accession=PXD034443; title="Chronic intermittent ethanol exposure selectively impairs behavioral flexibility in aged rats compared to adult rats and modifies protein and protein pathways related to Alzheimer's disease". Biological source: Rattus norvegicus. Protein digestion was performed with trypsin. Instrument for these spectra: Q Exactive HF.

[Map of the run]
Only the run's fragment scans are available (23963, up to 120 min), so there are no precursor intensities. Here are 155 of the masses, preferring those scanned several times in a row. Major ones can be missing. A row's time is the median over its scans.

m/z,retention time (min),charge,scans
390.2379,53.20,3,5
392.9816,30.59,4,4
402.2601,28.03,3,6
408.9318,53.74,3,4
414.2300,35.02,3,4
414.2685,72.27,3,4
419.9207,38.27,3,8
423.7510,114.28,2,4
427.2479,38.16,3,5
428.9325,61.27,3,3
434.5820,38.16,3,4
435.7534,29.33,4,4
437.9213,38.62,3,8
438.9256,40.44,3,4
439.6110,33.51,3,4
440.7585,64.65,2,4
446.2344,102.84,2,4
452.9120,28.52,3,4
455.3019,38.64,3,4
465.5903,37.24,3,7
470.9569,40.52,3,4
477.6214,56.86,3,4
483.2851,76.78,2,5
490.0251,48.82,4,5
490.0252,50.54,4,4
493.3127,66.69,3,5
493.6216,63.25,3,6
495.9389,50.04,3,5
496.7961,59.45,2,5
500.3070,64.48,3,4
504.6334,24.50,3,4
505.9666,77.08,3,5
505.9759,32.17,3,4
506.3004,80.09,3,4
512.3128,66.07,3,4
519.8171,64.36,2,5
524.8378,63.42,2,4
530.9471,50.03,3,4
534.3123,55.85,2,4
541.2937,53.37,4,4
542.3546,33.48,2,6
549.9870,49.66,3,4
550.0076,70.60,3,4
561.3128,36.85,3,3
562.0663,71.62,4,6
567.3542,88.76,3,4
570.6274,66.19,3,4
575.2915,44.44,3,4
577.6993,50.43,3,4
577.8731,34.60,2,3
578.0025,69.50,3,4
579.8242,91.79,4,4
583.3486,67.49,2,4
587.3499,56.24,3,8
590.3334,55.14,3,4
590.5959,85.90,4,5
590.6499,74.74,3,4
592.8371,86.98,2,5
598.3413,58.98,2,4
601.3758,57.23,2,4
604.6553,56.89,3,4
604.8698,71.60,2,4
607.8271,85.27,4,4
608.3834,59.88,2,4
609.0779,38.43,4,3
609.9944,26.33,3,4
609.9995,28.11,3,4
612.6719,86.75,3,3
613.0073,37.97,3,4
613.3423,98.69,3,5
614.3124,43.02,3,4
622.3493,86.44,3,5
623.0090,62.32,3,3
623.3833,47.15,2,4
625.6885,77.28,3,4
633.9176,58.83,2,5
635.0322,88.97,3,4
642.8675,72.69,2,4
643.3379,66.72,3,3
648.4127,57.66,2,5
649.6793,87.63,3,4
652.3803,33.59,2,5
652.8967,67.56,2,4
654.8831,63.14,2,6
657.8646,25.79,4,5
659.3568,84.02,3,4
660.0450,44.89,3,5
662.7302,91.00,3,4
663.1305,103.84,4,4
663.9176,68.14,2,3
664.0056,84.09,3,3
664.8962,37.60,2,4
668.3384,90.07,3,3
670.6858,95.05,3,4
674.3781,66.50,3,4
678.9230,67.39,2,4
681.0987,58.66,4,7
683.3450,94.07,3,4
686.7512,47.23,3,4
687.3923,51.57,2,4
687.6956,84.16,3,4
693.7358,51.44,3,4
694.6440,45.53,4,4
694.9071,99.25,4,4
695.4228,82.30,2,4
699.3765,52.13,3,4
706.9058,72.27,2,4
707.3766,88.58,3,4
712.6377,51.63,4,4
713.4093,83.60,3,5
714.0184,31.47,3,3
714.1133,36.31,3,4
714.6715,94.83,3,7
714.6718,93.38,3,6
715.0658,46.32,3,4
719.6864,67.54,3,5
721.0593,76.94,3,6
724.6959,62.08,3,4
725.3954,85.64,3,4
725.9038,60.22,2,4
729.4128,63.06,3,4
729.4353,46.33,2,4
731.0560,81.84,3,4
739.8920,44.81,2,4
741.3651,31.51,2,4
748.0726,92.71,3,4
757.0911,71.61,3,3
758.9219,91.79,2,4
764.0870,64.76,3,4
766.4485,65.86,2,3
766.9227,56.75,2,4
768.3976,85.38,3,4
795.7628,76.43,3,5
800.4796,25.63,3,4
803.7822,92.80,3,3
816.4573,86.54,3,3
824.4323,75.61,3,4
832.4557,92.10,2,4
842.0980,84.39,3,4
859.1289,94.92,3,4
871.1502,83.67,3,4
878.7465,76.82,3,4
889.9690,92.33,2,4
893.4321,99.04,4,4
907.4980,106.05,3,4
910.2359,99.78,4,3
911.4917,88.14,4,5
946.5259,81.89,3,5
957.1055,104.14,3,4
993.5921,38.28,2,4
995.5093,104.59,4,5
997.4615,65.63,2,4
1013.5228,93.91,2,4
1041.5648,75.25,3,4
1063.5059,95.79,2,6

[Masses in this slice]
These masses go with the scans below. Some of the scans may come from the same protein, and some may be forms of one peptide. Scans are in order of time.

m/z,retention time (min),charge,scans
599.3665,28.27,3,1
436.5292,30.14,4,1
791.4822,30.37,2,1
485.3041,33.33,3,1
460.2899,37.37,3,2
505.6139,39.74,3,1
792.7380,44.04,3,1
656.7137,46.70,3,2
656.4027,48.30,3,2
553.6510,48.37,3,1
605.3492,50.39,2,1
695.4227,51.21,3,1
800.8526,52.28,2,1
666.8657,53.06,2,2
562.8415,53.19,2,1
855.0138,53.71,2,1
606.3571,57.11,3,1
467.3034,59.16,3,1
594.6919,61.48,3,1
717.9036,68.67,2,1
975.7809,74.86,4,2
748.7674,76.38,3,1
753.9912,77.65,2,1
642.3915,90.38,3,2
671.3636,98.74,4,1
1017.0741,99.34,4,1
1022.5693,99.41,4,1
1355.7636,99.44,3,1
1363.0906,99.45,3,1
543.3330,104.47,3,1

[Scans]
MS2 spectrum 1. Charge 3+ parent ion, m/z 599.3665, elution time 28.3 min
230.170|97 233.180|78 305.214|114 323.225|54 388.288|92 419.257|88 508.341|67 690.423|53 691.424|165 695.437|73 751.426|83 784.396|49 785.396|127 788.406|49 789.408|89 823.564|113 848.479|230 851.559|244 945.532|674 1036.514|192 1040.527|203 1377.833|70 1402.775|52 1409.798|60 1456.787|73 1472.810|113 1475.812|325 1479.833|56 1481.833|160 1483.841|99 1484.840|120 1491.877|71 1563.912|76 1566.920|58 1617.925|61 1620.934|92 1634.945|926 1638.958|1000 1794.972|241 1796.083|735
Annotated peaks:
- 508.341: y2+ +GK[TMTpro]
- 751.426: y5+ +GGE
- 848.479: y6+ +P
- 945.532: y7+ +P
- 1377.833: y8+ +K[TMTpro]
- 419.257: b1+ +[TMTpro]-N
- 851.559: b2+ +K[TMTpro]
- 823.564: a2+
- 1796.083: p+
- 305.214: whole tag
Peptide call: [TMTpro]-NK[TMTpro]PPGGEGK[TMTpro]
Posterior probability: 0.99
Other possibilities: nothing close
From: Coiled-coil domain containing 28A (Ccdc28a, A0A8I5ZQU5)

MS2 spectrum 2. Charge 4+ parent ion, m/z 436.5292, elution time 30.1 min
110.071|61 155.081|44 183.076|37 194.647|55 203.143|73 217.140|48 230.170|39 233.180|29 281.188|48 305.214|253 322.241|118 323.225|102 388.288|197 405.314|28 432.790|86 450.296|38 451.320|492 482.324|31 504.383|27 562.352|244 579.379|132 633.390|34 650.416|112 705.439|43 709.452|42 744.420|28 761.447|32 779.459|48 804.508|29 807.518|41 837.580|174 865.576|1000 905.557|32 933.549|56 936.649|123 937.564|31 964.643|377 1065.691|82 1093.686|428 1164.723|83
Annotated peaks:
- 451.320: y1+ +K[TMTpro]
- 579.379: y2+ +Q
- 650.416: y3+ +A
- 779.459: y4+ +E
- 865.576: b2+ +[TMTpro]-QK[TMTpro]
- 964.643: b3+ +V
- 1093.686: b4+ +E
- 1164.723: b5+ +A
- 562.352: y2-NH3+
- 633.390: y3-NH3+
- 761.447: y4-H2O+
- 837.580: a2+
- 936.649: a3+
- 1065.691: a4+
- 305.214: whole tag
Peptide call: [TMTpro]-QK[TMTpro]VEAQK[TMTpro]
Posterior probability: 0.98
Other possibilities: nothing close
From: Outer mitochondrial transmembrane helix translocase (Atad1, Q505J9)

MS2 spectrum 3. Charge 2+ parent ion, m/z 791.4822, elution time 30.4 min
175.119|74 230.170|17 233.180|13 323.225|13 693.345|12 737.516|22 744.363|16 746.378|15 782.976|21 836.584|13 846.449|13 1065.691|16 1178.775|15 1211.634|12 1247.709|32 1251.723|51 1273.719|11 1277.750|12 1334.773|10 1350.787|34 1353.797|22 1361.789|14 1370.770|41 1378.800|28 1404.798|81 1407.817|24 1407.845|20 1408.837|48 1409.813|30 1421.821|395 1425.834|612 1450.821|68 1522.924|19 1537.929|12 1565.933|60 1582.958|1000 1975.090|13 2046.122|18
Annotated peaks:
- 175.119: y1+ +R
- 746.378: y6+
- 737.516: b1+ +[TMTpro]-K[TMTpro]
- 836.584: b2+ +V
- 1065.691: b4+ +TQ
- 1178.775: b5+ +I
- 1407.845: b7+ +ND
Peptide call: [TMTpro]-K[TMTpro]VTQINDR
Posterior probability: 0.90
Other possibilities: nothing close
From: WAS/WASL-interacting protein family member 3 (Wipf3, Q9Z0G8)

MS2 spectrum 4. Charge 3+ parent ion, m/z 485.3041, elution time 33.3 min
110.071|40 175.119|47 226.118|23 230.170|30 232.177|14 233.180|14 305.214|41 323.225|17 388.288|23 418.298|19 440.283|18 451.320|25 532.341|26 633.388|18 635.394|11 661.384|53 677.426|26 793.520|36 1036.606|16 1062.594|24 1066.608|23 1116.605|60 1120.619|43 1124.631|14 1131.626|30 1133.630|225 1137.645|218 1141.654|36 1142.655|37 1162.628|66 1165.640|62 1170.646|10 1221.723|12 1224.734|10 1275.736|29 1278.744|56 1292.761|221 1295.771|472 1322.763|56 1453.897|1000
Annotated peaks:
- 175.119: y1+ +R
- 793.520: y4+ +VSK[TMTpro]
- 1036.606: y6+ +NE
- 418.298: b1+ +[TMTpro]-L
- 532.341: b2+ +N
- 661.384: b3+ +E
- 677.426: y3-NH3+
- 633.388: a3+
- 1453.897: p+
- 305.214: whole tag
Peptide call: [TMTpro]-LNEVSK[TMTpro]R
Posterior probability: 0.90
Other possibilities: nothing close
From: Syndetin (Vps50, F1LSG8)

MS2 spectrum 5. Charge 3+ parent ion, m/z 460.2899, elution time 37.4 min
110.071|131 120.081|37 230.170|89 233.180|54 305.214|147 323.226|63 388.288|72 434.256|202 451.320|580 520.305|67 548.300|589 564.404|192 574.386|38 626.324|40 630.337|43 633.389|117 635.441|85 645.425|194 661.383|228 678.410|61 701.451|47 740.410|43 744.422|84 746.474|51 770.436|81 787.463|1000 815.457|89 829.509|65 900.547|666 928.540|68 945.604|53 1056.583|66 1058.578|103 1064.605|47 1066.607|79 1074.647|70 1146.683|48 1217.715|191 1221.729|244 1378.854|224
Annotated peaks:
- 451.320: y1+ +K[TMTpro]
- 564.404: y2+ +L
- 548.300: b2+ +[TMTpro]-NE
- 815.457: b5+ +PIG
- 928.540: b6+ +L
- 520.305: a2+
- 787.463: a5+
- 900.547: a6+
- 1378.854: p+
- 305.214: whole tag
Peptide call: [TMTpro]-NEPIGLK[TMTpro]
Posterior probability: 0.60
Other possibilities: nothing close

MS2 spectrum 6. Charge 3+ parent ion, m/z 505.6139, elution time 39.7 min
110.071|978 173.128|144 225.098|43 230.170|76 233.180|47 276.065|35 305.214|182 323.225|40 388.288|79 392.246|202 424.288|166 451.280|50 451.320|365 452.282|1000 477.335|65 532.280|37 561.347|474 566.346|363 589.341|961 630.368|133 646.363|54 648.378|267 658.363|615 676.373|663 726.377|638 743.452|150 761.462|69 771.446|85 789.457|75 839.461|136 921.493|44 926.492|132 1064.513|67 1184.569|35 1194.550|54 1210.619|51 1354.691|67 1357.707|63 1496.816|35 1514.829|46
Annotated peaks:
- 451.320: y1+ +K[TMTpro]
- 566.346: y2+ +D
- 726.377: y3+ +C[Carbamidomethyl]
- 839.461: y4+ +L
- 926.492: y5+ +S
- 532.280: y6++ +H
- 452.282: b1+ +[TMTpro]-F
- 589.341: b2+ +H
- 676.373: b3+ +S
- 789.457: b4+ +L
- 1064.513: b6+ +C[Carbamidomethyl]D
- 658.363: b3-H2O+
- 771.446: b4-H2O+
- 424.288: a1+
- 561.347: a2+
- 648.378: a3+
- 761.462: a4+
- 1514.829: p+
- 225.098: internal-HS
- 276.065: internal-C[Carbamidomethyl]D
- 110.071: Imm-H
- 305.214: whole tag
Peptide call: [TMTpro]-FHSLC[Carbamidomethyl]DK[TMTpro]
Posterior probability: 0.99
Other possibilities: nothing close
From: Thioredoxin (Txn, P11232)

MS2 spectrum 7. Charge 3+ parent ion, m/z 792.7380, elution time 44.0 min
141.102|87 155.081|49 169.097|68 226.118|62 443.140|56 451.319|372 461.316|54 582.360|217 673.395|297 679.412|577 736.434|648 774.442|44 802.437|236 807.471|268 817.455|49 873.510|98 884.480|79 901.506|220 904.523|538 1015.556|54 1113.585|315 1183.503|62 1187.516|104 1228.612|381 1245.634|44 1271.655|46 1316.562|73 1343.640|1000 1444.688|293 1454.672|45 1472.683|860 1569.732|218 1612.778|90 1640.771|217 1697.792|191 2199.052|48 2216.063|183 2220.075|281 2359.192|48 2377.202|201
Annotated peaks:
- 451.319: y1+ +K[TMTpro]
- 582.360: y2+ +M
- 679.412: y3+ +P
- 736.434: y4+ +G
- 807.471: y5+ +A
- 904.523: y6+ +P
- 461.316: b1+ +[TMTpro]-R
- 673.395: b3+ +PD
- 802.437: b4+ +E
- 901.506: b5+ +V
- 1113.585: b7+ +PD
- 1228.612: b8+ +D
- 1343.640: b9+ +D
- 1472.683: b10+ +E
- 1569.732: b11+ +P
- 1640.771: b12+ +A
- 1697.792: b13+ +G
- 1015.556: y7-H2O+
- 884.480: b5-NH3+
- 1454.672: b10-H2O+
- 774.442: a4+
- 873.510: a5+
- 1444.688: a10+
- 1612.778: a12+
- 141.102: internal-PA-CO
- 155.081: internal-GP
- 169.097: internal-PA
- 226.118: internal-PAG
- 443.140: internal-PDDD
Peptide call: [TMTpro]-RPDEVPDDDEPAGPMK[TMTpro]
Posterior probability: 0.99
Other possibilities: nothing close
From: Isoform 1 of Neuroplastin (Nptn, P97546-1) (or a close relative)

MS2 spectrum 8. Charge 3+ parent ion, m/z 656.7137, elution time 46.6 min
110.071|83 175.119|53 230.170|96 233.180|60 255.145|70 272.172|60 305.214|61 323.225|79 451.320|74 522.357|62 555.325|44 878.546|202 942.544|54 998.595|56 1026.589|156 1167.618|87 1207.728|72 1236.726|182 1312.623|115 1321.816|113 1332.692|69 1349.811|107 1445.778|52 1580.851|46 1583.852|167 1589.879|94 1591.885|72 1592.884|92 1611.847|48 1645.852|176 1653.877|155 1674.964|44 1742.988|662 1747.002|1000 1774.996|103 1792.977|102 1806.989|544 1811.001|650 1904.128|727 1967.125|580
Annotated peaks:
- 175.119: y1+ +R
- 272.172: y2+ +P
- 942.544: y8+
- 1026.589: b3+ +[TMTpro]-K[TMTpro]C[Carbamidomethyl]E
- 1236.726: b5+ +PI
- 1349.811: b6+ +I
- 255.145: y2-NH3+
- 555.325: y5-CH4SO+
- 878.546: y8-CH4SO+
- 1167.618: y10-CH4SO+
- 998.595: a3+
- 1321.816: a6+
- 305.214: whole tag
Peptide call: [TMTpro]-K[TMTpro]C[Carbamidomethyl]EPIIM[Oxidation]TVPR
Posterior probability: 0.90
Other possibilities: nothing close
From: Coronin (Coro1c, A6J220)

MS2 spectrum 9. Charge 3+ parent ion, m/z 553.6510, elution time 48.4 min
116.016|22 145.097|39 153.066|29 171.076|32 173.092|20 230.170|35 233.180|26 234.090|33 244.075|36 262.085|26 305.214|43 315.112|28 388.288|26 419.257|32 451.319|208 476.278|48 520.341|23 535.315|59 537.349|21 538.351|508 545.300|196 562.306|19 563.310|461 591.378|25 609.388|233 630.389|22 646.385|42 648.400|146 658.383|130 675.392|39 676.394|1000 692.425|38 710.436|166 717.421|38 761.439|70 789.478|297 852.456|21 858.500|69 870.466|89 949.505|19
Annotated peaks:
- 451.319: y1+ +K[TMTpro]
- 538.351: y2+ +S
- 609.388: y3+ +A
- 710.436: y4+ +T
- 870.466: y5+ +C[Carbamidomethyl]
- 419.257: b1+ +[TMTpro]-N
- 476.278: b2+ +G
- 563.310: b3+ +S
- 676.394: b4+ +L
- 789.478: b5+ +I
- 949.505: b6+ +C[Carbamidomethyl]
- 520.341: y2-H2O+
- 591.378: y3-H2O+
- 692.425: y4-H2O+
- 852.456: y5-H2O+
- 545.300: b3-H2O+
- 658.383: b4-H2O+
- 535.315: a3+
- 648.400: a4+
- 145.097: internal-TA-CO
- 173.092: internal-TA
- 234.090: internal-C[Carbamidomethyl]T-CO
- 244.075: internal-C[Carbamidomethyl]T-H2O
- 262.085: internal-C[Carbamidomethyl]T
- 305.214: whole tag
Peptide call: [TMTpro]-NGSLIC[Carbamidomethyl]TASK[TMTpro]
Posterior probability: 0.99
Other possibilities: nothing close
From: Coronin (Coro1c, A6J220)

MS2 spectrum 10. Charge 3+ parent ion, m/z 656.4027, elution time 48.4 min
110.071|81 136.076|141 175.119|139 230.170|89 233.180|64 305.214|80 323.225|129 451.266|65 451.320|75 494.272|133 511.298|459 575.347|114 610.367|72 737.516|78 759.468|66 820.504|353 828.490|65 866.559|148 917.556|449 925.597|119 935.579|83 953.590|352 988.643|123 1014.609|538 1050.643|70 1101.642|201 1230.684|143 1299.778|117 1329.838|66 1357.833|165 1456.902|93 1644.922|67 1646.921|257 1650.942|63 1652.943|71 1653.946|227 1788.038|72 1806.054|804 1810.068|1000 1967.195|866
Annotated peaks:
- 175.119: y1+ +R
- 511.298: y5+
- 610.367: y6+ +V
- 820.504: y8+ +PL
- 917.556: y9+ +P
- 1014.609: y10+ +P
- 1101.642: y11+ +S
- 1230.684: y12+ +E
- 737.516: b1+ +[TMTpro]-K[TMTpro]
- 866.559: b2+ +E
- 953.590: b3+ +S
- 1050.643: b4+ +P
- 1357.833: b7+ +PPL
- 1456.902: b8+ +V
- 494.272: y5-NH3+
- 935.579: b3-H2O+
- 925.597: a3+
- 1329.838: a7+
- 1967.195: p+
- 305.214: whole tag
Peptide call: [TMTpro]-K[TMTpro]ESPPPLVPPAAR
Posterior probability: 0.99
Other possibilities: nothing close
From: Methylosome protein WDR77 (Wdr77, Q4QR85)

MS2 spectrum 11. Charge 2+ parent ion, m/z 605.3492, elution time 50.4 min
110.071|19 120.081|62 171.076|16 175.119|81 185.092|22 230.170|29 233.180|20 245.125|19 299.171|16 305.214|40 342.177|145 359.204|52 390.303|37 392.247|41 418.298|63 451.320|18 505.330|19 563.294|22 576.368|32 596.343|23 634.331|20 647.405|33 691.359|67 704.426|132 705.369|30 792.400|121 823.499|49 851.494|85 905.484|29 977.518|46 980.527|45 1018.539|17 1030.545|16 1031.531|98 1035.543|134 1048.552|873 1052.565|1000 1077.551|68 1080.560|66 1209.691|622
Annotated peaks:
- 175.119: y1+ +R
- 359.204: y3+ +PS
- 563.294: y5+ +GF
- 634.331: y6+ +A
- 705.369: y7+ +A
- 792.400: y8+ +S
- 418.298: b1+ +[TMTpro]-I
- 505.330: b2+ +S
- 576.368: b3+ +A
- 647.405: b4+ +A
- 704.426: b5+ +G
- 851.494: b6+ +F
- 245.125: y2-NH3+
- 342.177: y3-NH3+
- 390.303: a1+
- 823.499: a6+
- 596.343: p-H2O++
- 1209.691: p+
- 120.081: Imm-F
- 305.214: whole tag
Peptide call: [TMTpro]-ISAAGFPSR
Posterior probability: 0.99
Other possibilities: nothing close
From: Unconventional myosin-Va (Myo5a, Q9QYF3)

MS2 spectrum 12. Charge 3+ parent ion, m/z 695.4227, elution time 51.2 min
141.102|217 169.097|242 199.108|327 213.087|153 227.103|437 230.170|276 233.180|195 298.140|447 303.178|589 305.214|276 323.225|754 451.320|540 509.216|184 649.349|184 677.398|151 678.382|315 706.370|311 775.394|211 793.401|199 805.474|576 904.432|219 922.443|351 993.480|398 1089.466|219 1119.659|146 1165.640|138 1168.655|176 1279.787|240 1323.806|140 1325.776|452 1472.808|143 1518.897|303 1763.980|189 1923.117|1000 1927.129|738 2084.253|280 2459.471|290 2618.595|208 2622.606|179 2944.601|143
Annotated peaks:
- 451.320: y1+ +K[TMTpro]
- 805.474: y5+
- 1279.787: b6+
- 1518.897: b9+ +PAA
- 2084.253: p+
- 305.214: whole tag
Peptide call: [TMTpro]-NILDSK[TMTpro]PAAN[Deamidated]K[TMTpro]
Posterior probability: 0.30
Other possibilities: nothing close
From: Coronin (Coro1c, A6J220), if the peptide is right

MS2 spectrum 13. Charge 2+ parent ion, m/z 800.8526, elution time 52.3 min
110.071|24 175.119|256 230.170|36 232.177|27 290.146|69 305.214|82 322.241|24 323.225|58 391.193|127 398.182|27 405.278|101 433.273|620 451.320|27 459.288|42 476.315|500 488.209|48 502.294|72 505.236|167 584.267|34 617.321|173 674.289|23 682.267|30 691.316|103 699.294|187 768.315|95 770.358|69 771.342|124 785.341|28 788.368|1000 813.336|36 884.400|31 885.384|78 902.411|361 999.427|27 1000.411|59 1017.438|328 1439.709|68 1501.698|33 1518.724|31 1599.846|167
Annotated peaks:
- 175.119: y1+ +R
- 290.146: y2+ +D
- 391.193: y3+ +T
- 505.236: y4+ +N
- 691.316: y5+ +W
- 788.368: y6+ +P
- 902.411: y7+ +N
- 1017.438: y8+ +D
- 433.273: b1+ +[TMTpro]-Q
- 584.267: b2+ +C[Trioxidation]
- 699.294: b3+ +D
- 813.336: b4+ +N
- 488.209: y4-NH3+
- 674.289: y5-NH3+
- 770.358: y6-H2O+
- 771.342: y6-NH3+
- 884.400: y7-H2O+
- 885.384: y7-NH3+
- 999.427: y8-H2O+
- 1000.411: y8-NH3+
- 682.267: b3-NH3+
- 405.278: a1+
- 785.341: a4+
- 398.182: internal-NPW
- 305.214: whole tag
Peptide call: [TMTpro]-QC[Trioxidation]DNPWNTDR
Posterior probability: 0.90
Other possibilities: nothing close
From: Sodium- and chloride-dependent GABA transporter 1 (Slc6a1, P23978)

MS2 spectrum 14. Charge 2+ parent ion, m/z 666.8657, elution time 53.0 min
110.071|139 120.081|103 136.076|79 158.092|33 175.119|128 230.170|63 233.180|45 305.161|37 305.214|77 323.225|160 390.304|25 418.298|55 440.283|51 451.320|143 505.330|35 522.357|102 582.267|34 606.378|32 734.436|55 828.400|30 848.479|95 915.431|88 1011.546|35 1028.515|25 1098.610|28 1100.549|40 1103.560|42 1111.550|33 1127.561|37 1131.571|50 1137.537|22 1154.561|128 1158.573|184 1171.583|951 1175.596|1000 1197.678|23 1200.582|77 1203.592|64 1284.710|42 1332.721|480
Annotated peaks:
- 175.119: y1+ +R
- 828.400: y6+
- 915.431: y7+ +S
- 418.298: b1+ +[TMTpro]-L
- 505.330: b2+ +S
- 606.378: b3+ +T
- 734.436: b4+ +Q
- 848.479: b5+ +N
- 1011.546: b6+ +Y
- 158.092: y1-NH3+
- 305.161: y2-NH3+
- 582.267: y4-NH3+
- 390.304: a1+
- 1332.721: p+
- 120.081: Imm-F
- 136.076: Imm-Y
- 305.214: whole tag
Peptide call: [TMTpro]-LSTQNYFR
Posterior probability: 0.99
Other possibilities: nothing close
From: Netrin receptor UNC5A (Unc5a, O08721)

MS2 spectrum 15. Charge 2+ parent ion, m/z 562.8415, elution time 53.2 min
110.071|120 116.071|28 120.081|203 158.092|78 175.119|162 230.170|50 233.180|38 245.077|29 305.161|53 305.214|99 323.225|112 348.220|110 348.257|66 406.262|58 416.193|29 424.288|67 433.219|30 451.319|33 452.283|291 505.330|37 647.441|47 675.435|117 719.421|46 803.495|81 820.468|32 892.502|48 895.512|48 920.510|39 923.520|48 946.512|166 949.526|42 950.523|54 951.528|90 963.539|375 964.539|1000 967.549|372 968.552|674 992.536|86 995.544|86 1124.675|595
Annotated peaks:
- 175.119: y1+ +R
- 719.421: y6+
- 406.262: b1+ +[TMTpro]-T
- 505.330: b2+ +V
- 675.435: b4+ +GL
- 803.495: b5+ +Q
- 158.092: y1-NH3+
- 305.161: y2-NH3+
- 433.219: y3-NH3+
- 647.441: a4+
- 1124.675: p+
- 120.081: Imm-F
- 305.214: whole tag
Peptide call: [TMTpro]-TVGLQFR
Posterior probability: 0.98
Other possibilities: nothing close
From: Unconventional myosin-Va (Myo5a, Q9QYF3)

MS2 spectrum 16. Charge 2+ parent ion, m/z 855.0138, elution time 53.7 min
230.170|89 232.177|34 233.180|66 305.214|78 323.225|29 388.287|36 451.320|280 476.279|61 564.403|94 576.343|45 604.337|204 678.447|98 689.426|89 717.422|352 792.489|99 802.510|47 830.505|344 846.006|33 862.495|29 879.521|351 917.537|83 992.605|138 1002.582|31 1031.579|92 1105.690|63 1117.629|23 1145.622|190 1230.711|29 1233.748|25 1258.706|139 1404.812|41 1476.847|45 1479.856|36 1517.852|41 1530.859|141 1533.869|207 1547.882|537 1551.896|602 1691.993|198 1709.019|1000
Annotated peaks:
- 451.320: y1+ +K[TMTpro]
- 564.403: y2+ +I
- 678.447: y3+ +N
- 792.489: y4+ +N
- 879.521: y5+ +S
- 992.605: y6+ +I
- 1105.690: y7+ +L
- 1233.748: y8+ +Q
- 476.279: b2+ +[TMTpro]-GN
- 604.337: b3+ +Q
- 717.422: b4+ +L
- 830.505: b5+ +I
- 917.537: b6+ +S
- 1031.579: b7+ +N
- 1145.622: b8+ +N
- 1258.706: b9+ +I
- 862.495: y5-NH3+
- 576.343: a3+
- 689.426: a4+
- 802.510: a5+
- 1117.629: a8+
- 1230.711: a9+
- 846.006: p-H2O++
- 1709.019: p+
- 305.214: whole tag
Peptide call: [TMTpro]-GNQLISNNIK[TMTpro]
Posterior probability: 0.99
Other possibilities: nothing close
From: Chloride channel protein (Clcn6, A6IU39)

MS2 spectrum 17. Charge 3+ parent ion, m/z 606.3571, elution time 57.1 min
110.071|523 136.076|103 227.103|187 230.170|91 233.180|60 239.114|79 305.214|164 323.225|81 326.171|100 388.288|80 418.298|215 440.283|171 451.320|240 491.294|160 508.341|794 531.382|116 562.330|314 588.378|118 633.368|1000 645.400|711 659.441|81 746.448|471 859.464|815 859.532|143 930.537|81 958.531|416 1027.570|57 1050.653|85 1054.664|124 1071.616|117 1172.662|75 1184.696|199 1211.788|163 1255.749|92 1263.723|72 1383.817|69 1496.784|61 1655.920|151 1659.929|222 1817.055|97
Annotated peaks:
- 451.320: y1+ +K[TMTpro]
- 508.341: y2+ +G
- 645.400: y3+ +H
- 746.448: y4+ +T
- 859.532: y5+ +I
- 1184.696: y8+ +PEV
- 491.294: b1+ +[TMTpro]-W
- 562.330: b2+ +A
- 633.368: b3+ +A
- 859.464: b5+ +PE
- 958.531: b6+ +V
- 1071.616: b7+ +I
- 1172.662: b8+ +T
- 930.537: a6+
- 1817.055: p+
- 227.103: internal-PE
- 239.114: internal-TH
- 326.171: internal-PEV
- 110.071: Imm-H
- 305.214: whole tag
Peptide call: [TMTpro]-WAAPEVITHGK[TMTpro]
Posterior probability: 0.99
Other possibilities: nothing close
From: Ephrin type-B receptor 6 (Ephb6, P0C0K7)

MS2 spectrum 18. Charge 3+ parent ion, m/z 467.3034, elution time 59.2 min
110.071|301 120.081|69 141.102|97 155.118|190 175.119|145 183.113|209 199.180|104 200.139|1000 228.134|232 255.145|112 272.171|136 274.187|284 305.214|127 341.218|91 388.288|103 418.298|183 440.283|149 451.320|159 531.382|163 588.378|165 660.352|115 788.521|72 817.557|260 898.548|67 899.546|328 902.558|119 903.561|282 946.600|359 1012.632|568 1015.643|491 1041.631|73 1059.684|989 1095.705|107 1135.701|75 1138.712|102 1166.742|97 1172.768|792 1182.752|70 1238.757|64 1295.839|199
Annotated peaks:
- 175.119: y1+ +R
- 272.171: y2+ +P
- 817.557: y4+ +LK[TMTpro]
- 946.600: y5+ +E
- 1059.684: y6+ +L
- 1172.768: y7+ +I
- 228.134: b2+ +NL
- 341.218: b3+ +I
- 255.145: y2-NH3+
- 200.139: a2+
- 788.521: internal-LELK[TMTpro]
- 305.214: whole tag
Peptide call: NLILELK[TMTpro]PR
Posterior probability: 0.99
Other possibilities: nothing close
From: Unconventional myosin-Va (Myo5a, Q9QYF3)

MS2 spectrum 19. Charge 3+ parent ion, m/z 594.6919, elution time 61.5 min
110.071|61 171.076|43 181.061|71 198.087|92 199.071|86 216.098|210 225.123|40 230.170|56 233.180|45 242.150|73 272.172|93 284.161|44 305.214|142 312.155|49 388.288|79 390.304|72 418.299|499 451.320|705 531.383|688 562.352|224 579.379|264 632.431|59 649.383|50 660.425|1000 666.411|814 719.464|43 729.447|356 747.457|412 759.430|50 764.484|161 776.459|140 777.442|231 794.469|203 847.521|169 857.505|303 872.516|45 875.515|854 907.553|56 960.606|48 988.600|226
Annotated peaks:
- 451.320: y1+ +K[TMTpro]
- 579.379: y2+ +Q
- 666.411: y3+ +S
- 794.469: y4+ +Q
- 907.553: y5+ +L
- 418.299: b1+ +[TMTpro]-L
- 531.383: b2+ +L
- 660.425: b3+ +E
- 747.457: b4+ +S
- 875.515: b5+ +Q
- 988.600: b6+ +L
- 562.352: y2-NH3+
- 649.383: y3-NH3+
- 776.459: y4-H2O+
- 777.442: y4-NH3+
- 729.447: b4-H2O+
- 857.505: b5-H2O+
- 390.304: a1+
- 632.431: a3+
- 719.464: a4+
- 847.521: a5+
- 960.606: a6+
- 198.087: internal-SQ-H2O
- 216.098: internal-SQ
- 242.150: internal-QL
- 305.214: whole tag
Peptide call: [TMTpro]-LLESQLQSQK[TMTpro]
Posterior probability: 0.99
Other possibilities: nothing close
From: Unconventional myosin-Va (Myo5a, Q9QYF3)

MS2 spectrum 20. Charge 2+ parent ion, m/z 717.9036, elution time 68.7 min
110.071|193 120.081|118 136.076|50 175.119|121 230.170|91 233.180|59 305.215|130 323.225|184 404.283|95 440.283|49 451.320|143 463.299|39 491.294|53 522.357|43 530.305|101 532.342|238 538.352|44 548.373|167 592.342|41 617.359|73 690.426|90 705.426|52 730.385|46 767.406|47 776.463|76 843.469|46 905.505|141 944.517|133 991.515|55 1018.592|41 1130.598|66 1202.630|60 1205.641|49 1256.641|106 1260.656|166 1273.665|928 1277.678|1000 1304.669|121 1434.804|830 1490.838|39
Annotated peaks:
- 175.119: y1+ +R
- 530.305: y4+ +LQN
- 730.385: y6+ +AE
- 843.469: y7+ +L
- 944.517: y8+ +T
- 491.294: b1+ +[TMTpro]-W
- 592.342: b2+ +T
- 705.426: b3+ +L
- 776.463: b4+ +A
- 905.505: b5+ +E
- 1018.592: b6+ +L
- 463.299: a1+
- 1434.804: p+
- 305.215: whole tag
Peptide call: [TMTpro]-WTLAELQNR
Posterior probability: 0.90
Other possibilities: nothing close
From: Phospholipid-transporting ATPase ABCA3 (Abca3, A0A0G2K1Q8)

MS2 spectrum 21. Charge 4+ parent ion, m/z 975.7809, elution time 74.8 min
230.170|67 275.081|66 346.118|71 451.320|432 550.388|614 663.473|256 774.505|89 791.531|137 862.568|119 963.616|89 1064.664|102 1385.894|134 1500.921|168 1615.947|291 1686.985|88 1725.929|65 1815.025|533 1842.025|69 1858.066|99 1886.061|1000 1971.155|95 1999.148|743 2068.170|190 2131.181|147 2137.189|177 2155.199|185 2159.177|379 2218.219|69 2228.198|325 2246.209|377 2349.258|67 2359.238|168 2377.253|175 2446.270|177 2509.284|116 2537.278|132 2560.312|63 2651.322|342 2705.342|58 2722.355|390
Annotated peaks:
- 451.320: y1+ +K[TMTpro]
- 550.388: y2+ +V
- 663.473: y3+ +I
- 791.531: y4+ +Q
- 862.568: y5+ +A
- 963.616: y6+ +T
- 1064.664: y7+ +T
- 1385.894: b4+
- 1500.921: b5+ +D
- 1615.947: b6+ +D
- 1686.985: b7+ +A
- 774.505: y4-NH3+
- 2705.342: b16-H2O+
- 346.118: internal-C[Carbamidomethyl]NA
Peptide call: [TMTpro]-K[TMTpro]K[TMTpro]TDDDAEAIC[Carbamidomethyl]SMC[Carbamidomethyl]NALTTAQIVK[TMTpro]
Posterior probability: 0.90
Other possibilities: nothing close
From: Unconventional myosin-Va (Myo5a, Q9QYF3)

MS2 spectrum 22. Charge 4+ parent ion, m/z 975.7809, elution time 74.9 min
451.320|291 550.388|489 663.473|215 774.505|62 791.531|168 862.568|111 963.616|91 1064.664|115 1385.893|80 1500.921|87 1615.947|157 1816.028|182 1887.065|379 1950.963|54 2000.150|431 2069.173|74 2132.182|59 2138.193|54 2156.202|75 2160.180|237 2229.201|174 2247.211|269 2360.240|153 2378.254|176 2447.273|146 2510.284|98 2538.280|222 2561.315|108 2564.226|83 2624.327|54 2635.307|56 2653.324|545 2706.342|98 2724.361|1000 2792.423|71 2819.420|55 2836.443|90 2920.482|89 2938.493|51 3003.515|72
Same precursor as scan 21 and at about the same time. The peaks in common include that scan's b6+, y1+, y2+, y3+, y4+, y5+, y6+ and y7+.
Annotated peaks:
- 451.320: y1+ +K[TMTpro]
- 550.388: y2+ +V
- 663.473: y3+ +I
- 791.531: y4+ +Q
- 862.568: y5+ +A
- 963.616: y6+ +T
- 1064.664: y7+ +T
- 1385.893: b4+
- 1500.921: b5+ +D
- 1615.947: b6+ +D
- 1816.028: b8+ +AE
- 1887.065: b9+ +A
- 2000.150: b10+ +I
- 2160.180: b11+ +C[Carbamidomethyl]
- 2247.211: b12+ +S
- 2378.254: b13+ +M
- 2538.280: b14+ +C[Carbamidomethyl]
- 2836.443: b17+ +NAL
- 774.505: y4-NH3+
- 2229.201: b12-H2O+
- 2360.240: b13-H2O+
- 2635.307: b15-NH3+
- 2706.342: b16-NH3+
- 2819.420: b17-NH3+
- 2920.482: b18-NH3+
- 2132.182: a11+
- 2510.284: a14+
Peptide call: [TMTpro]-K[TMTpro]K[TMTpro]TDDDAEAIC[Carbamidomethyl]SMC[Carbamidomethyl]NALTTAQIVK[TMTpro]
Posterior probability: 0.99
Other possibilities: nothing close
From: Unconventional myosin-Va (Myo5a, Q9QYF3)

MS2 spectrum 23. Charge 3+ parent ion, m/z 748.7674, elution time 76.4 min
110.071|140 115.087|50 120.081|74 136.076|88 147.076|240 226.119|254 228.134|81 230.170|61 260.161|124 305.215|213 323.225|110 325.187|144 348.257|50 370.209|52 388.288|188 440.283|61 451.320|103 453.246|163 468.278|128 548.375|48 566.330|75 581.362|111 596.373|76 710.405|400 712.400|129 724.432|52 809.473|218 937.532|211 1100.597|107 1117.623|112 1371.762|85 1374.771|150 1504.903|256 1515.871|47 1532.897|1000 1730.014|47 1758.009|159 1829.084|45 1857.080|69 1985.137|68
Annotated peaks:
- 147.076: y1+ +Q
- 260.161: y2+ +I
- 712.400: y6+
- 468.278: b1+ +[TMTpro]-Y
- 581.362: b2+ +L
- 710.405: b3+ +E
- 809.473: b4+ +V
- 937.532: b5+ +Q
- 1100.597: b6+ +Y
- 1532.897: b7+ +K[TMTpro]
- 1758.009: b9+ +PQ
- 1857.080: b10+ +V
- 1985.137: b11+ +Q
- 370.209: y3-H2O+
- 1515.871: b7-NH3+
- 440.283: a1+
- 1504.903: a7+
- 1730.014: a9+
- 1829.084: a10+
- 226.119: internal-PQ
- 228.134: internal-VQ
- 325.187: internal-PQV
- 453.246: internal-PQVQ
- 566.330: internal-PQVQI
- 596.373: internal-YK[TMTpro]
- 724.432: internal-QYK[TMTpro]
- 136.076: Imm-Y
- 305.215: whole tag
Peptide call: [TMTpro]-YLEVQYK[TMTpro]PQVQIQ
Posterior probability: 0.99
Other possibilities: nothing close
From: Cell adhesion molecule 1 (Cadm1, Q6AYP5)

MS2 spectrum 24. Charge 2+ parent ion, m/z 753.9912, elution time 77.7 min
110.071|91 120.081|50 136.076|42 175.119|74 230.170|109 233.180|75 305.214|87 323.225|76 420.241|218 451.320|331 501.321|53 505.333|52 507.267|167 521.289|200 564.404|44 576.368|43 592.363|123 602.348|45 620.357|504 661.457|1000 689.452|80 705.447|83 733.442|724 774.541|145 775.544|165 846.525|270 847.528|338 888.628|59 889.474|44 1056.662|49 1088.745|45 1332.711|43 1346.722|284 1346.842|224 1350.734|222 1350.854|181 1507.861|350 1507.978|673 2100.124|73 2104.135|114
Annotated peaks:
- 451.320: y1+ +K[TMTpro]
- 564.404: y2+ +I
- 661.457: y3+ +P
- 774.541: y4+ +L
- 420.241: b1+ +[TMTpro]-D
- 521.289: b2+ +T
- 620.357: b3+ +V
- 733.442: b4+ +I
- 846.525: b5+ +L
- 1056.662: b7+ +PI
- 602.348: b3-H2O+
- 592.363: a3+
- 705.447: a4+
- 305.214: whole tag
Peptide call: [TMTpro]-DTVILPIK[TMTpro]
Posterior probability: 0.99
Other possibilities: nothing close
From: Outer mitochondrial transmembrane helix translocase (Atad1, Q505J9)

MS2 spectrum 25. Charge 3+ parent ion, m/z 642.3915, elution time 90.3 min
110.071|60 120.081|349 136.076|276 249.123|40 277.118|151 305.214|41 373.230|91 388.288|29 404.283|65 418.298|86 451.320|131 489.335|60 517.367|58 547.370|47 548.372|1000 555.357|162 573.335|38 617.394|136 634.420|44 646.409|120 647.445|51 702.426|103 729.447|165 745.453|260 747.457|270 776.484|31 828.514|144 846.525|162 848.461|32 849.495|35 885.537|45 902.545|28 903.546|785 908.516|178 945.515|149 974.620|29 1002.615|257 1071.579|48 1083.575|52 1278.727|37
Annotated peaks:
- 451.320: y1+ +K[TMTpro]
- 548.372: y2+ +P
- 647.445: y3+ +V
- 776.484: y4+ +E
- 404.283: b1+ +[TMTpro]-V
- 517.367: b2+ +L
- 646.409: b3+ +E
- 747.457: b4+ +T
- 846.525: b5+ +V
- 903.546: b6+ +G
- 1002.615: b7+ +V
- 1278.727: b9+ +FE
- 729.447: b4-H2O+
- 828.514: b5-H2O+
- 885.537: b6-H2O+
- 974.620: a7+
- 249.123: internal-FE-CO
- 277.118: internal-FE
- 120.081: Imm-F
- 305.214: whole tag
Peptide call: [TMTpro]-VLETVGVFEVPK[TMTpro]
Posterior probability: 0.99
Other possibilities: nothing close
From: DNA polymerase delta interacting protein 2 (Poldip2, A0A8I6A984)

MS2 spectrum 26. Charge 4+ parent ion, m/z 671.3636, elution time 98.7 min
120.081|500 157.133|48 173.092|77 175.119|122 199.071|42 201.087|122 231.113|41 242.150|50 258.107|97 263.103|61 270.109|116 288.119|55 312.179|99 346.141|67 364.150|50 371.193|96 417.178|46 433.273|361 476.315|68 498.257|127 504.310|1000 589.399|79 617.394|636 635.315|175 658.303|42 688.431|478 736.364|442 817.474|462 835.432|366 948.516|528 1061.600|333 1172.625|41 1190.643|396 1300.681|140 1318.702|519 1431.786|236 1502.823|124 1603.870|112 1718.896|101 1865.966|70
Annotated peaks:
- 175.119: y1+ +R
- 312.179: y2+ +H
- 498.257: y3+ +W
- 635.315: y4+ +H
- 736.364: y5+ +T
- 835.432: y6+ +V
- 948.516: y7+ +L
- 1061.600: y8+ +I
- 1190.643: y9+ +E
- 1318.702: y10+ +Q
- 1431.786: y11+ +I
- 1502.823: y12+ +A
- 1603.870: y13+ +T
- 1718.896: y14+ +D
- 1865.966: y15+ +F
- 433.273: b1+ +[TMTpro]-Q
- 504.310: b2+ +A
- 617.394: b3+ +L
- 688.431: b4+ +A
- 817.474: b5+ +E
- 1172.625: y9-H2O+
- 1300.681: y10-H2O+
- 476.315: a2+
- 589.399: a3+
- 173.092: internal-TA
- 201.087: internal-AE
- 242.150: internal-IQ
- 258.107: internal-QE
- 263.103: internal-FD
- 270.109: internal-DTA-H2O
- 288.119: internal-DTA
- 346.141: internal-FDT-H2O
- 364.150: internal-FDT
- 371.193: internal-IQE
- 120.081: Imm-F
Peptide call: [TMTpro]-QALAEFDTAIQEILVTHWHR
Posterior probability: 0.99
Other possibilities: nothing close
From: Endoribonuclease LACTB2 (Lactb2, Q561R9)

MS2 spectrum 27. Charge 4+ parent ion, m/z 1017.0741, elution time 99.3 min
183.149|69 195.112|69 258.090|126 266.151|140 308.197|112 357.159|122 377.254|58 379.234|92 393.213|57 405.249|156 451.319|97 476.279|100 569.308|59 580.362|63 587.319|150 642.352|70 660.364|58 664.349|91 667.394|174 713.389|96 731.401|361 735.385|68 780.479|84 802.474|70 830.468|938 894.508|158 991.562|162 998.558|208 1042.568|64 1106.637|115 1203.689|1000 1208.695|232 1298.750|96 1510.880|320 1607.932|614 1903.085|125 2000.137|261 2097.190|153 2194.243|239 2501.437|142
Annotated peaks:
- 451.319: y1+ +K[TMTpro]
- 580.362: y2+ +E
- 667.394: y3+ +S
- 780.479: y4+ +L
- 1106.637: y8+
- 1203.689: y9+ +P
- 1510.880: y12+ +PPL
- 1607.932: y13+ +P
- 1903.085: y16+ +PPT
- 2000.137: y17+ +P
- 2097.190: y18+ +P
- 2194.243: y19+ +P
- 2501.437: y22+ +PPL
- 476.279: b2+ +[TMTpro]-GN
- 660.364: b4+ +PS
- 731.401: b5+ +A
- 830.468: b6+ +V
- 998.558: b8+ +PA
- 1208.695: b10+ +PI
- 894.508: y15-H2O++
- 642.352: b4-H2O+
- 713.389: b5-H2O+
- 802.474: a6+
- 195.112: internal-PP
- 258.090: internal-PC[Carbamidomethyl]
- 266.151: internal-PAP
- 308.197: internal-PIP
- 357.159: internal-PC[Carbamidomethyl]V
- 379.234: internal-PAPI
- 393.213: internal-PPPT
- 405.249: internal-PPLP
- 587.319: internal-PPPPPT
- 664.349: internal-PIPC[Carbamidomethyl]VP
Peptide call: [TMTpro]-GNPSAVPAPIPC[Carbamidomethyl]VPPLPPPPPTPPPLPPASALSEK[TMTpro]
Posterior probability: 0.99
Other possibilities: nothing close
From: WAS/WASL-interacting protein family member 3 (Wipf3, Q9Z0G8)

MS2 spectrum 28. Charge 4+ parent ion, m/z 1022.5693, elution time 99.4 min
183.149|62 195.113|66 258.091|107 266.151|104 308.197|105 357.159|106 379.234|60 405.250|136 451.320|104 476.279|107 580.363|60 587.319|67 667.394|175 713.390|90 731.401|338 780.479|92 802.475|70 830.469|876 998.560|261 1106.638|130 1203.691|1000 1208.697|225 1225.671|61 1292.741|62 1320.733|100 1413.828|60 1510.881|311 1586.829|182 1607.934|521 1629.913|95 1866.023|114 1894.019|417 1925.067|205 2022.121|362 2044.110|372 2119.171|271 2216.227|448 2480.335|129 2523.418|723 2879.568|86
Annotated peaks: none made
Peptide call: not identified

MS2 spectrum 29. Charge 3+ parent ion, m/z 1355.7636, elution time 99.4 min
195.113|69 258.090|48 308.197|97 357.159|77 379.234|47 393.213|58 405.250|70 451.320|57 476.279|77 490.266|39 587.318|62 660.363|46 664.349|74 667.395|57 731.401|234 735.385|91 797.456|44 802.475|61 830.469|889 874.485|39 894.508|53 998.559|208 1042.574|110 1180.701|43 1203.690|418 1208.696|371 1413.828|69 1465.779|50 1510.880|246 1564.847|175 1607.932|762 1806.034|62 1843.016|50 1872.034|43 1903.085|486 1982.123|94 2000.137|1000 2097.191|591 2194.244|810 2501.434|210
Same neutral mass as scan 27, in a different charge state and at about the same time. The peaks in common include scan 27's y9+, y12+, y13+, y16+, y17+, y18+, y19+ and y22+.
Annotated peaks:
- 451.320: y1+ +K[TMTpro]
- 667.395: y3+ +SE
- 1203.690: y9+
- 1413.828: y11+ +PL
- 1510.880: y12+ +P
- 1607.932: y13+ +P
- 1806.034: y15+ +PT
- 1903.085: y16+ +P
- 2000.137: y17+ +P
- 2097.191: y18+ +P
- 2194.244: y19+ +P
- 2501.434: y22+ +PPL
- 476.279: b2+ +[TMTpro]-GN
- 660.363: b4+ +PS
- 731.401: b5+ +A
- 830.469: b6+ +V
- 998.559: b8+ +PA
- 1208.696: b10+ +PI
- 1465.779: b12+ +PC[Carbamidomethyl]
- 1564.847: b13+ +V
- 1872.034: b16+ +PPL
- 894.508: y15-H2O++
- 1982.123: y17-H2O+
- 802.475: a6+
- 1180.701: a10+
- 195.113: internal-PP
- 258.090: internal-PC[Carbamidomethyl]
- 308.197: internal-PIP
- 357.159: internal-PC[Carbamidomethyl]V
- 379.234: internal-PAPI
- 393.213: internal-PPPT
- 405.250: internal-PPLP
- 490.266: internal-PPPPT
- 587.318: internal-PPPPPT
- 664.349: internal-PIPC[Carbamidomethyl]VP
Peptide call: [TMTpro]-GNPSAVPAPIPC[Carbamidomethyl]VPPLPPPPPTPPPLPPASALSEK[TMTpro]
Posterior probability: 0.99
Other possibilities: nothing close
From: WAS/WASL-interacting protein family member 3 (Wipf3, Q9Z0G8)

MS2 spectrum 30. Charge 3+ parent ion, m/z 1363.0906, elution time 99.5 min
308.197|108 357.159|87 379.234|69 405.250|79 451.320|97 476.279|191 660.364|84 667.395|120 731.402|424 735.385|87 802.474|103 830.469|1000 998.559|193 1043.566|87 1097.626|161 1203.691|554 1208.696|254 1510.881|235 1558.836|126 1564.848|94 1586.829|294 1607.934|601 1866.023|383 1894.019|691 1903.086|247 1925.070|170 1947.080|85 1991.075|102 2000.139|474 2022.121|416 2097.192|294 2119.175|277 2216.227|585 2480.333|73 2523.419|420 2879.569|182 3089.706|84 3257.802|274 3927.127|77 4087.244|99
Annotated peaks: none made
Peptide call: not identified

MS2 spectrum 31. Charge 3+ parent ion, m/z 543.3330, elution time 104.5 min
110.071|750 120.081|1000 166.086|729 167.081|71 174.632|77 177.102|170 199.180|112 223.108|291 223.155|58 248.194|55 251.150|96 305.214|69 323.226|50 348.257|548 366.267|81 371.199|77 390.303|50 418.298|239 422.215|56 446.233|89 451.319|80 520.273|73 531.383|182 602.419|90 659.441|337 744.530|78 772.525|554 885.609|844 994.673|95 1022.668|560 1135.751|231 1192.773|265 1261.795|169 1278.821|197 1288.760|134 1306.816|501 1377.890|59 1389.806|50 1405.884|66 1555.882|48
Annotated peaks:
- 166.086: y1+ +F
- 223.108: y2+ +G
- 418.298: b1+ +[TMTpro]-I
- 531.383: b2+ +L
- 602.419: b3+ +A
- 659.441: b4+ +G
- 772.525: b5+ +I
- 885.609: b6+ +L
- 1022.668: b7+ +H
- 1135.751: b8+ +L
- 1192.773: b9+ +G
- 1306.816: b10+ +N
- 1405.884: b11+ +V
- 390.303: a1+
- 744.530: a5+
- 994.673: a7+
- 1278.821: a10+
- 1377.890: a11+
- 223.155: internal-LH-CO
- 251.150: internal-LH
- 422.215: internal-HLGN
- 110.071: Imm-H
- 120.081: Imm-F
- 305.214: whole tag
Peptide call: [TMTpro]-ILAGILHLGNVGF
Posterior probability: 0.99
Other possibilities: nothing close
From: Unconventional myosin-Va (Myo5a, Q9QYF3)

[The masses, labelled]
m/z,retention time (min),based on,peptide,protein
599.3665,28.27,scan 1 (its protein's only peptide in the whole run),[TMTpro]-NK[TMTpro]PPGGEGK[TMTpro],Ccdc28a (rests on one peptide)
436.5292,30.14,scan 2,[TMTpro]-QK[TMTpro]VEAQK[TMTpro],Atad1
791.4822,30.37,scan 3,[TMTpro]-K[TMTpro]VTQINDR,Wipf3
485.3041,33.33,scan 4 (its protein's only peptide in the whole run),[TMTpro]-LNEVSK[TMTpro]R,Vps50 (rests on one peptide)
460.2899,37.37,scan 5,[TMTpro]-NEPIGLK[TMTpro] (uncertain),-
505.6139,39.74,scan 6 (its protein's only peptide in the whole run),[TMTpro]-FHSLC[Carbamidomethyl]DK[TMTpro],Txn (rests on one peptide)
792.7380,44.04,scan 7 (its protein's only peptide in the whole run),[TMTpro]-RPDEVPDDDEPAGPMK[TMTpro],Nptn (or a close relative) (rests on one peptide)
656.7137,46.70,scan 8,[TMTpro]-K[TMTpro]C[Carbamidomethyl]EPIIM[Oxidation]TVPR,Coro1c
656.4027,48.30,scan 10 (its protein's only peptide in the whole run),[TMTpro]-K[TMTpro]ESPPPLVPPAAR,Wdr77 (rests on one peptide)
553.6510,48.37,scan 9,[TMTpro]-NGSLIC[Carbamidomethyl]TASK[TMTpro],Coro1c
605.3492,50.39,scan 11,[TMTpro]-ISAAGFPSR,Myo5a
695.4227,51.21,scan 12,[TMTpro]-NILDSK[TMTpro]PAAN[Deamidated]K[TMTpro] (only a guess),"Coro1c, if the peptide is right"
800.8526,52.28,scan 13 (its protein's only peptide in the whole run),[TMTpro]-QC[Trioxidation]DNPWNTDR,Slc6a1 (rests on one peptide)
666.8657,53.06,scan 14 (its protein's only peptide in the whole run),[TMTpro]-LSTQNYFR,Unc5a (rests on one peptide)
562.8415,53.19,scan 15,[TMTpro]-TVGLQFR,Myo5a
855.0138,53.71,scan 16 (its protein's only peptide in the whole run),[TMTpro]-GNQLISNNIK[TMTpro],Clcn6 (rests on one peptide)
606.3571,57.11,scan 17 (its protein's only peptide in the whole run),[TMTpro]-WAAPEVITHGK[TMTpro],Ephb6 (rests on one peptide)
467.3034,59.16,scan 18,NLILELK[TMTpro]PR,Myo5a
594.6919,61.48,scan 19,[TMTpro]-LLESQLQSQK[TMTpro],Myo5a
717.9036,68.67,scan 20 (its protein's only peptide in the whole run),[TMTpro]-WTLAELQNR,Abca3 (rests on one peptide)
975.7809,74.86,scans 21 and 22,[TMTpro]-K[TMTpro]K[TMTpro]TDDDAEAIC[Carbamidomethyl]SMC[Carbamidomethyl]NALTTAQIVK[TMTpro],Myo5a
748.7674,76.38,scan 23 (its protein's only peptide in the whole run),[TMTpro]-YLEVQYK[TMTpro]PQVQIQ,Cadm1 (rests on one peptide)
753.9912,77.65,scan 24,[TMTpro]-DTVILPIK[TMTpro],Atad1
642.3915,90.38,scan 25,[TMTpro]-VLETVGVFEVPK[TMTpro],Poldip2
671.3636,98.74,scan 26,[TMTpro]-QALAEFDTAIQEILVTHWHR,Lactb2
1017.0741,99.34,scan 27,[TMTpro]-GNPSAVPAPIPC[Carbamidomethyl]VPPLPPPPPTPPPLPPASALSEK[TMTpro],Wipf3
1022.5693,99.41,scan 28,no label,-
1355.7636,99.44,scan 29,[TMTpro]-GNPSAVPAPIPC[Carbamidomethyl]VPPLPPPPPTPPPLPPASALSEK[TMTpro],Wipf3
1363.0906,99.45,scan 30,no label,-
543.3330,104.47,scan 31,[TMTpro]-ILAGILHLGNVGF,Myo5a

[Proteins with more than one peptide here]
- Scans 2 and 24: 2 peptides of Outer mitochondrial transmembrane helix translocase (Atad1, Q505J9). These scans cover residues 47-53 and 105-112 of its 361 residues.
- Scans 3, 27 and 29: 2 peptides of WAS/WASL-interacting protein family member 3 (Wipf3, Q9Z0G8). These scans cover residues 61-68 and 216-250 of its 485 residues.
- Scans 8 and 9: 2 peptides of Coronin (Coro1c, A6J220). These scans cover residues 185-194 and 342-352 of its 474 residues. Scan 12 may belong here too.
- Scans 11, 15, 18, 19, 21, 22 and 31: 6 peptides of Unconventional myosin-Va (Myo5a, Q9QYF3). These scans cover residues 328-340, 634-640, 692-700, 1321-1330, 1463-1471 and 1731-1754 of its 1828 residues.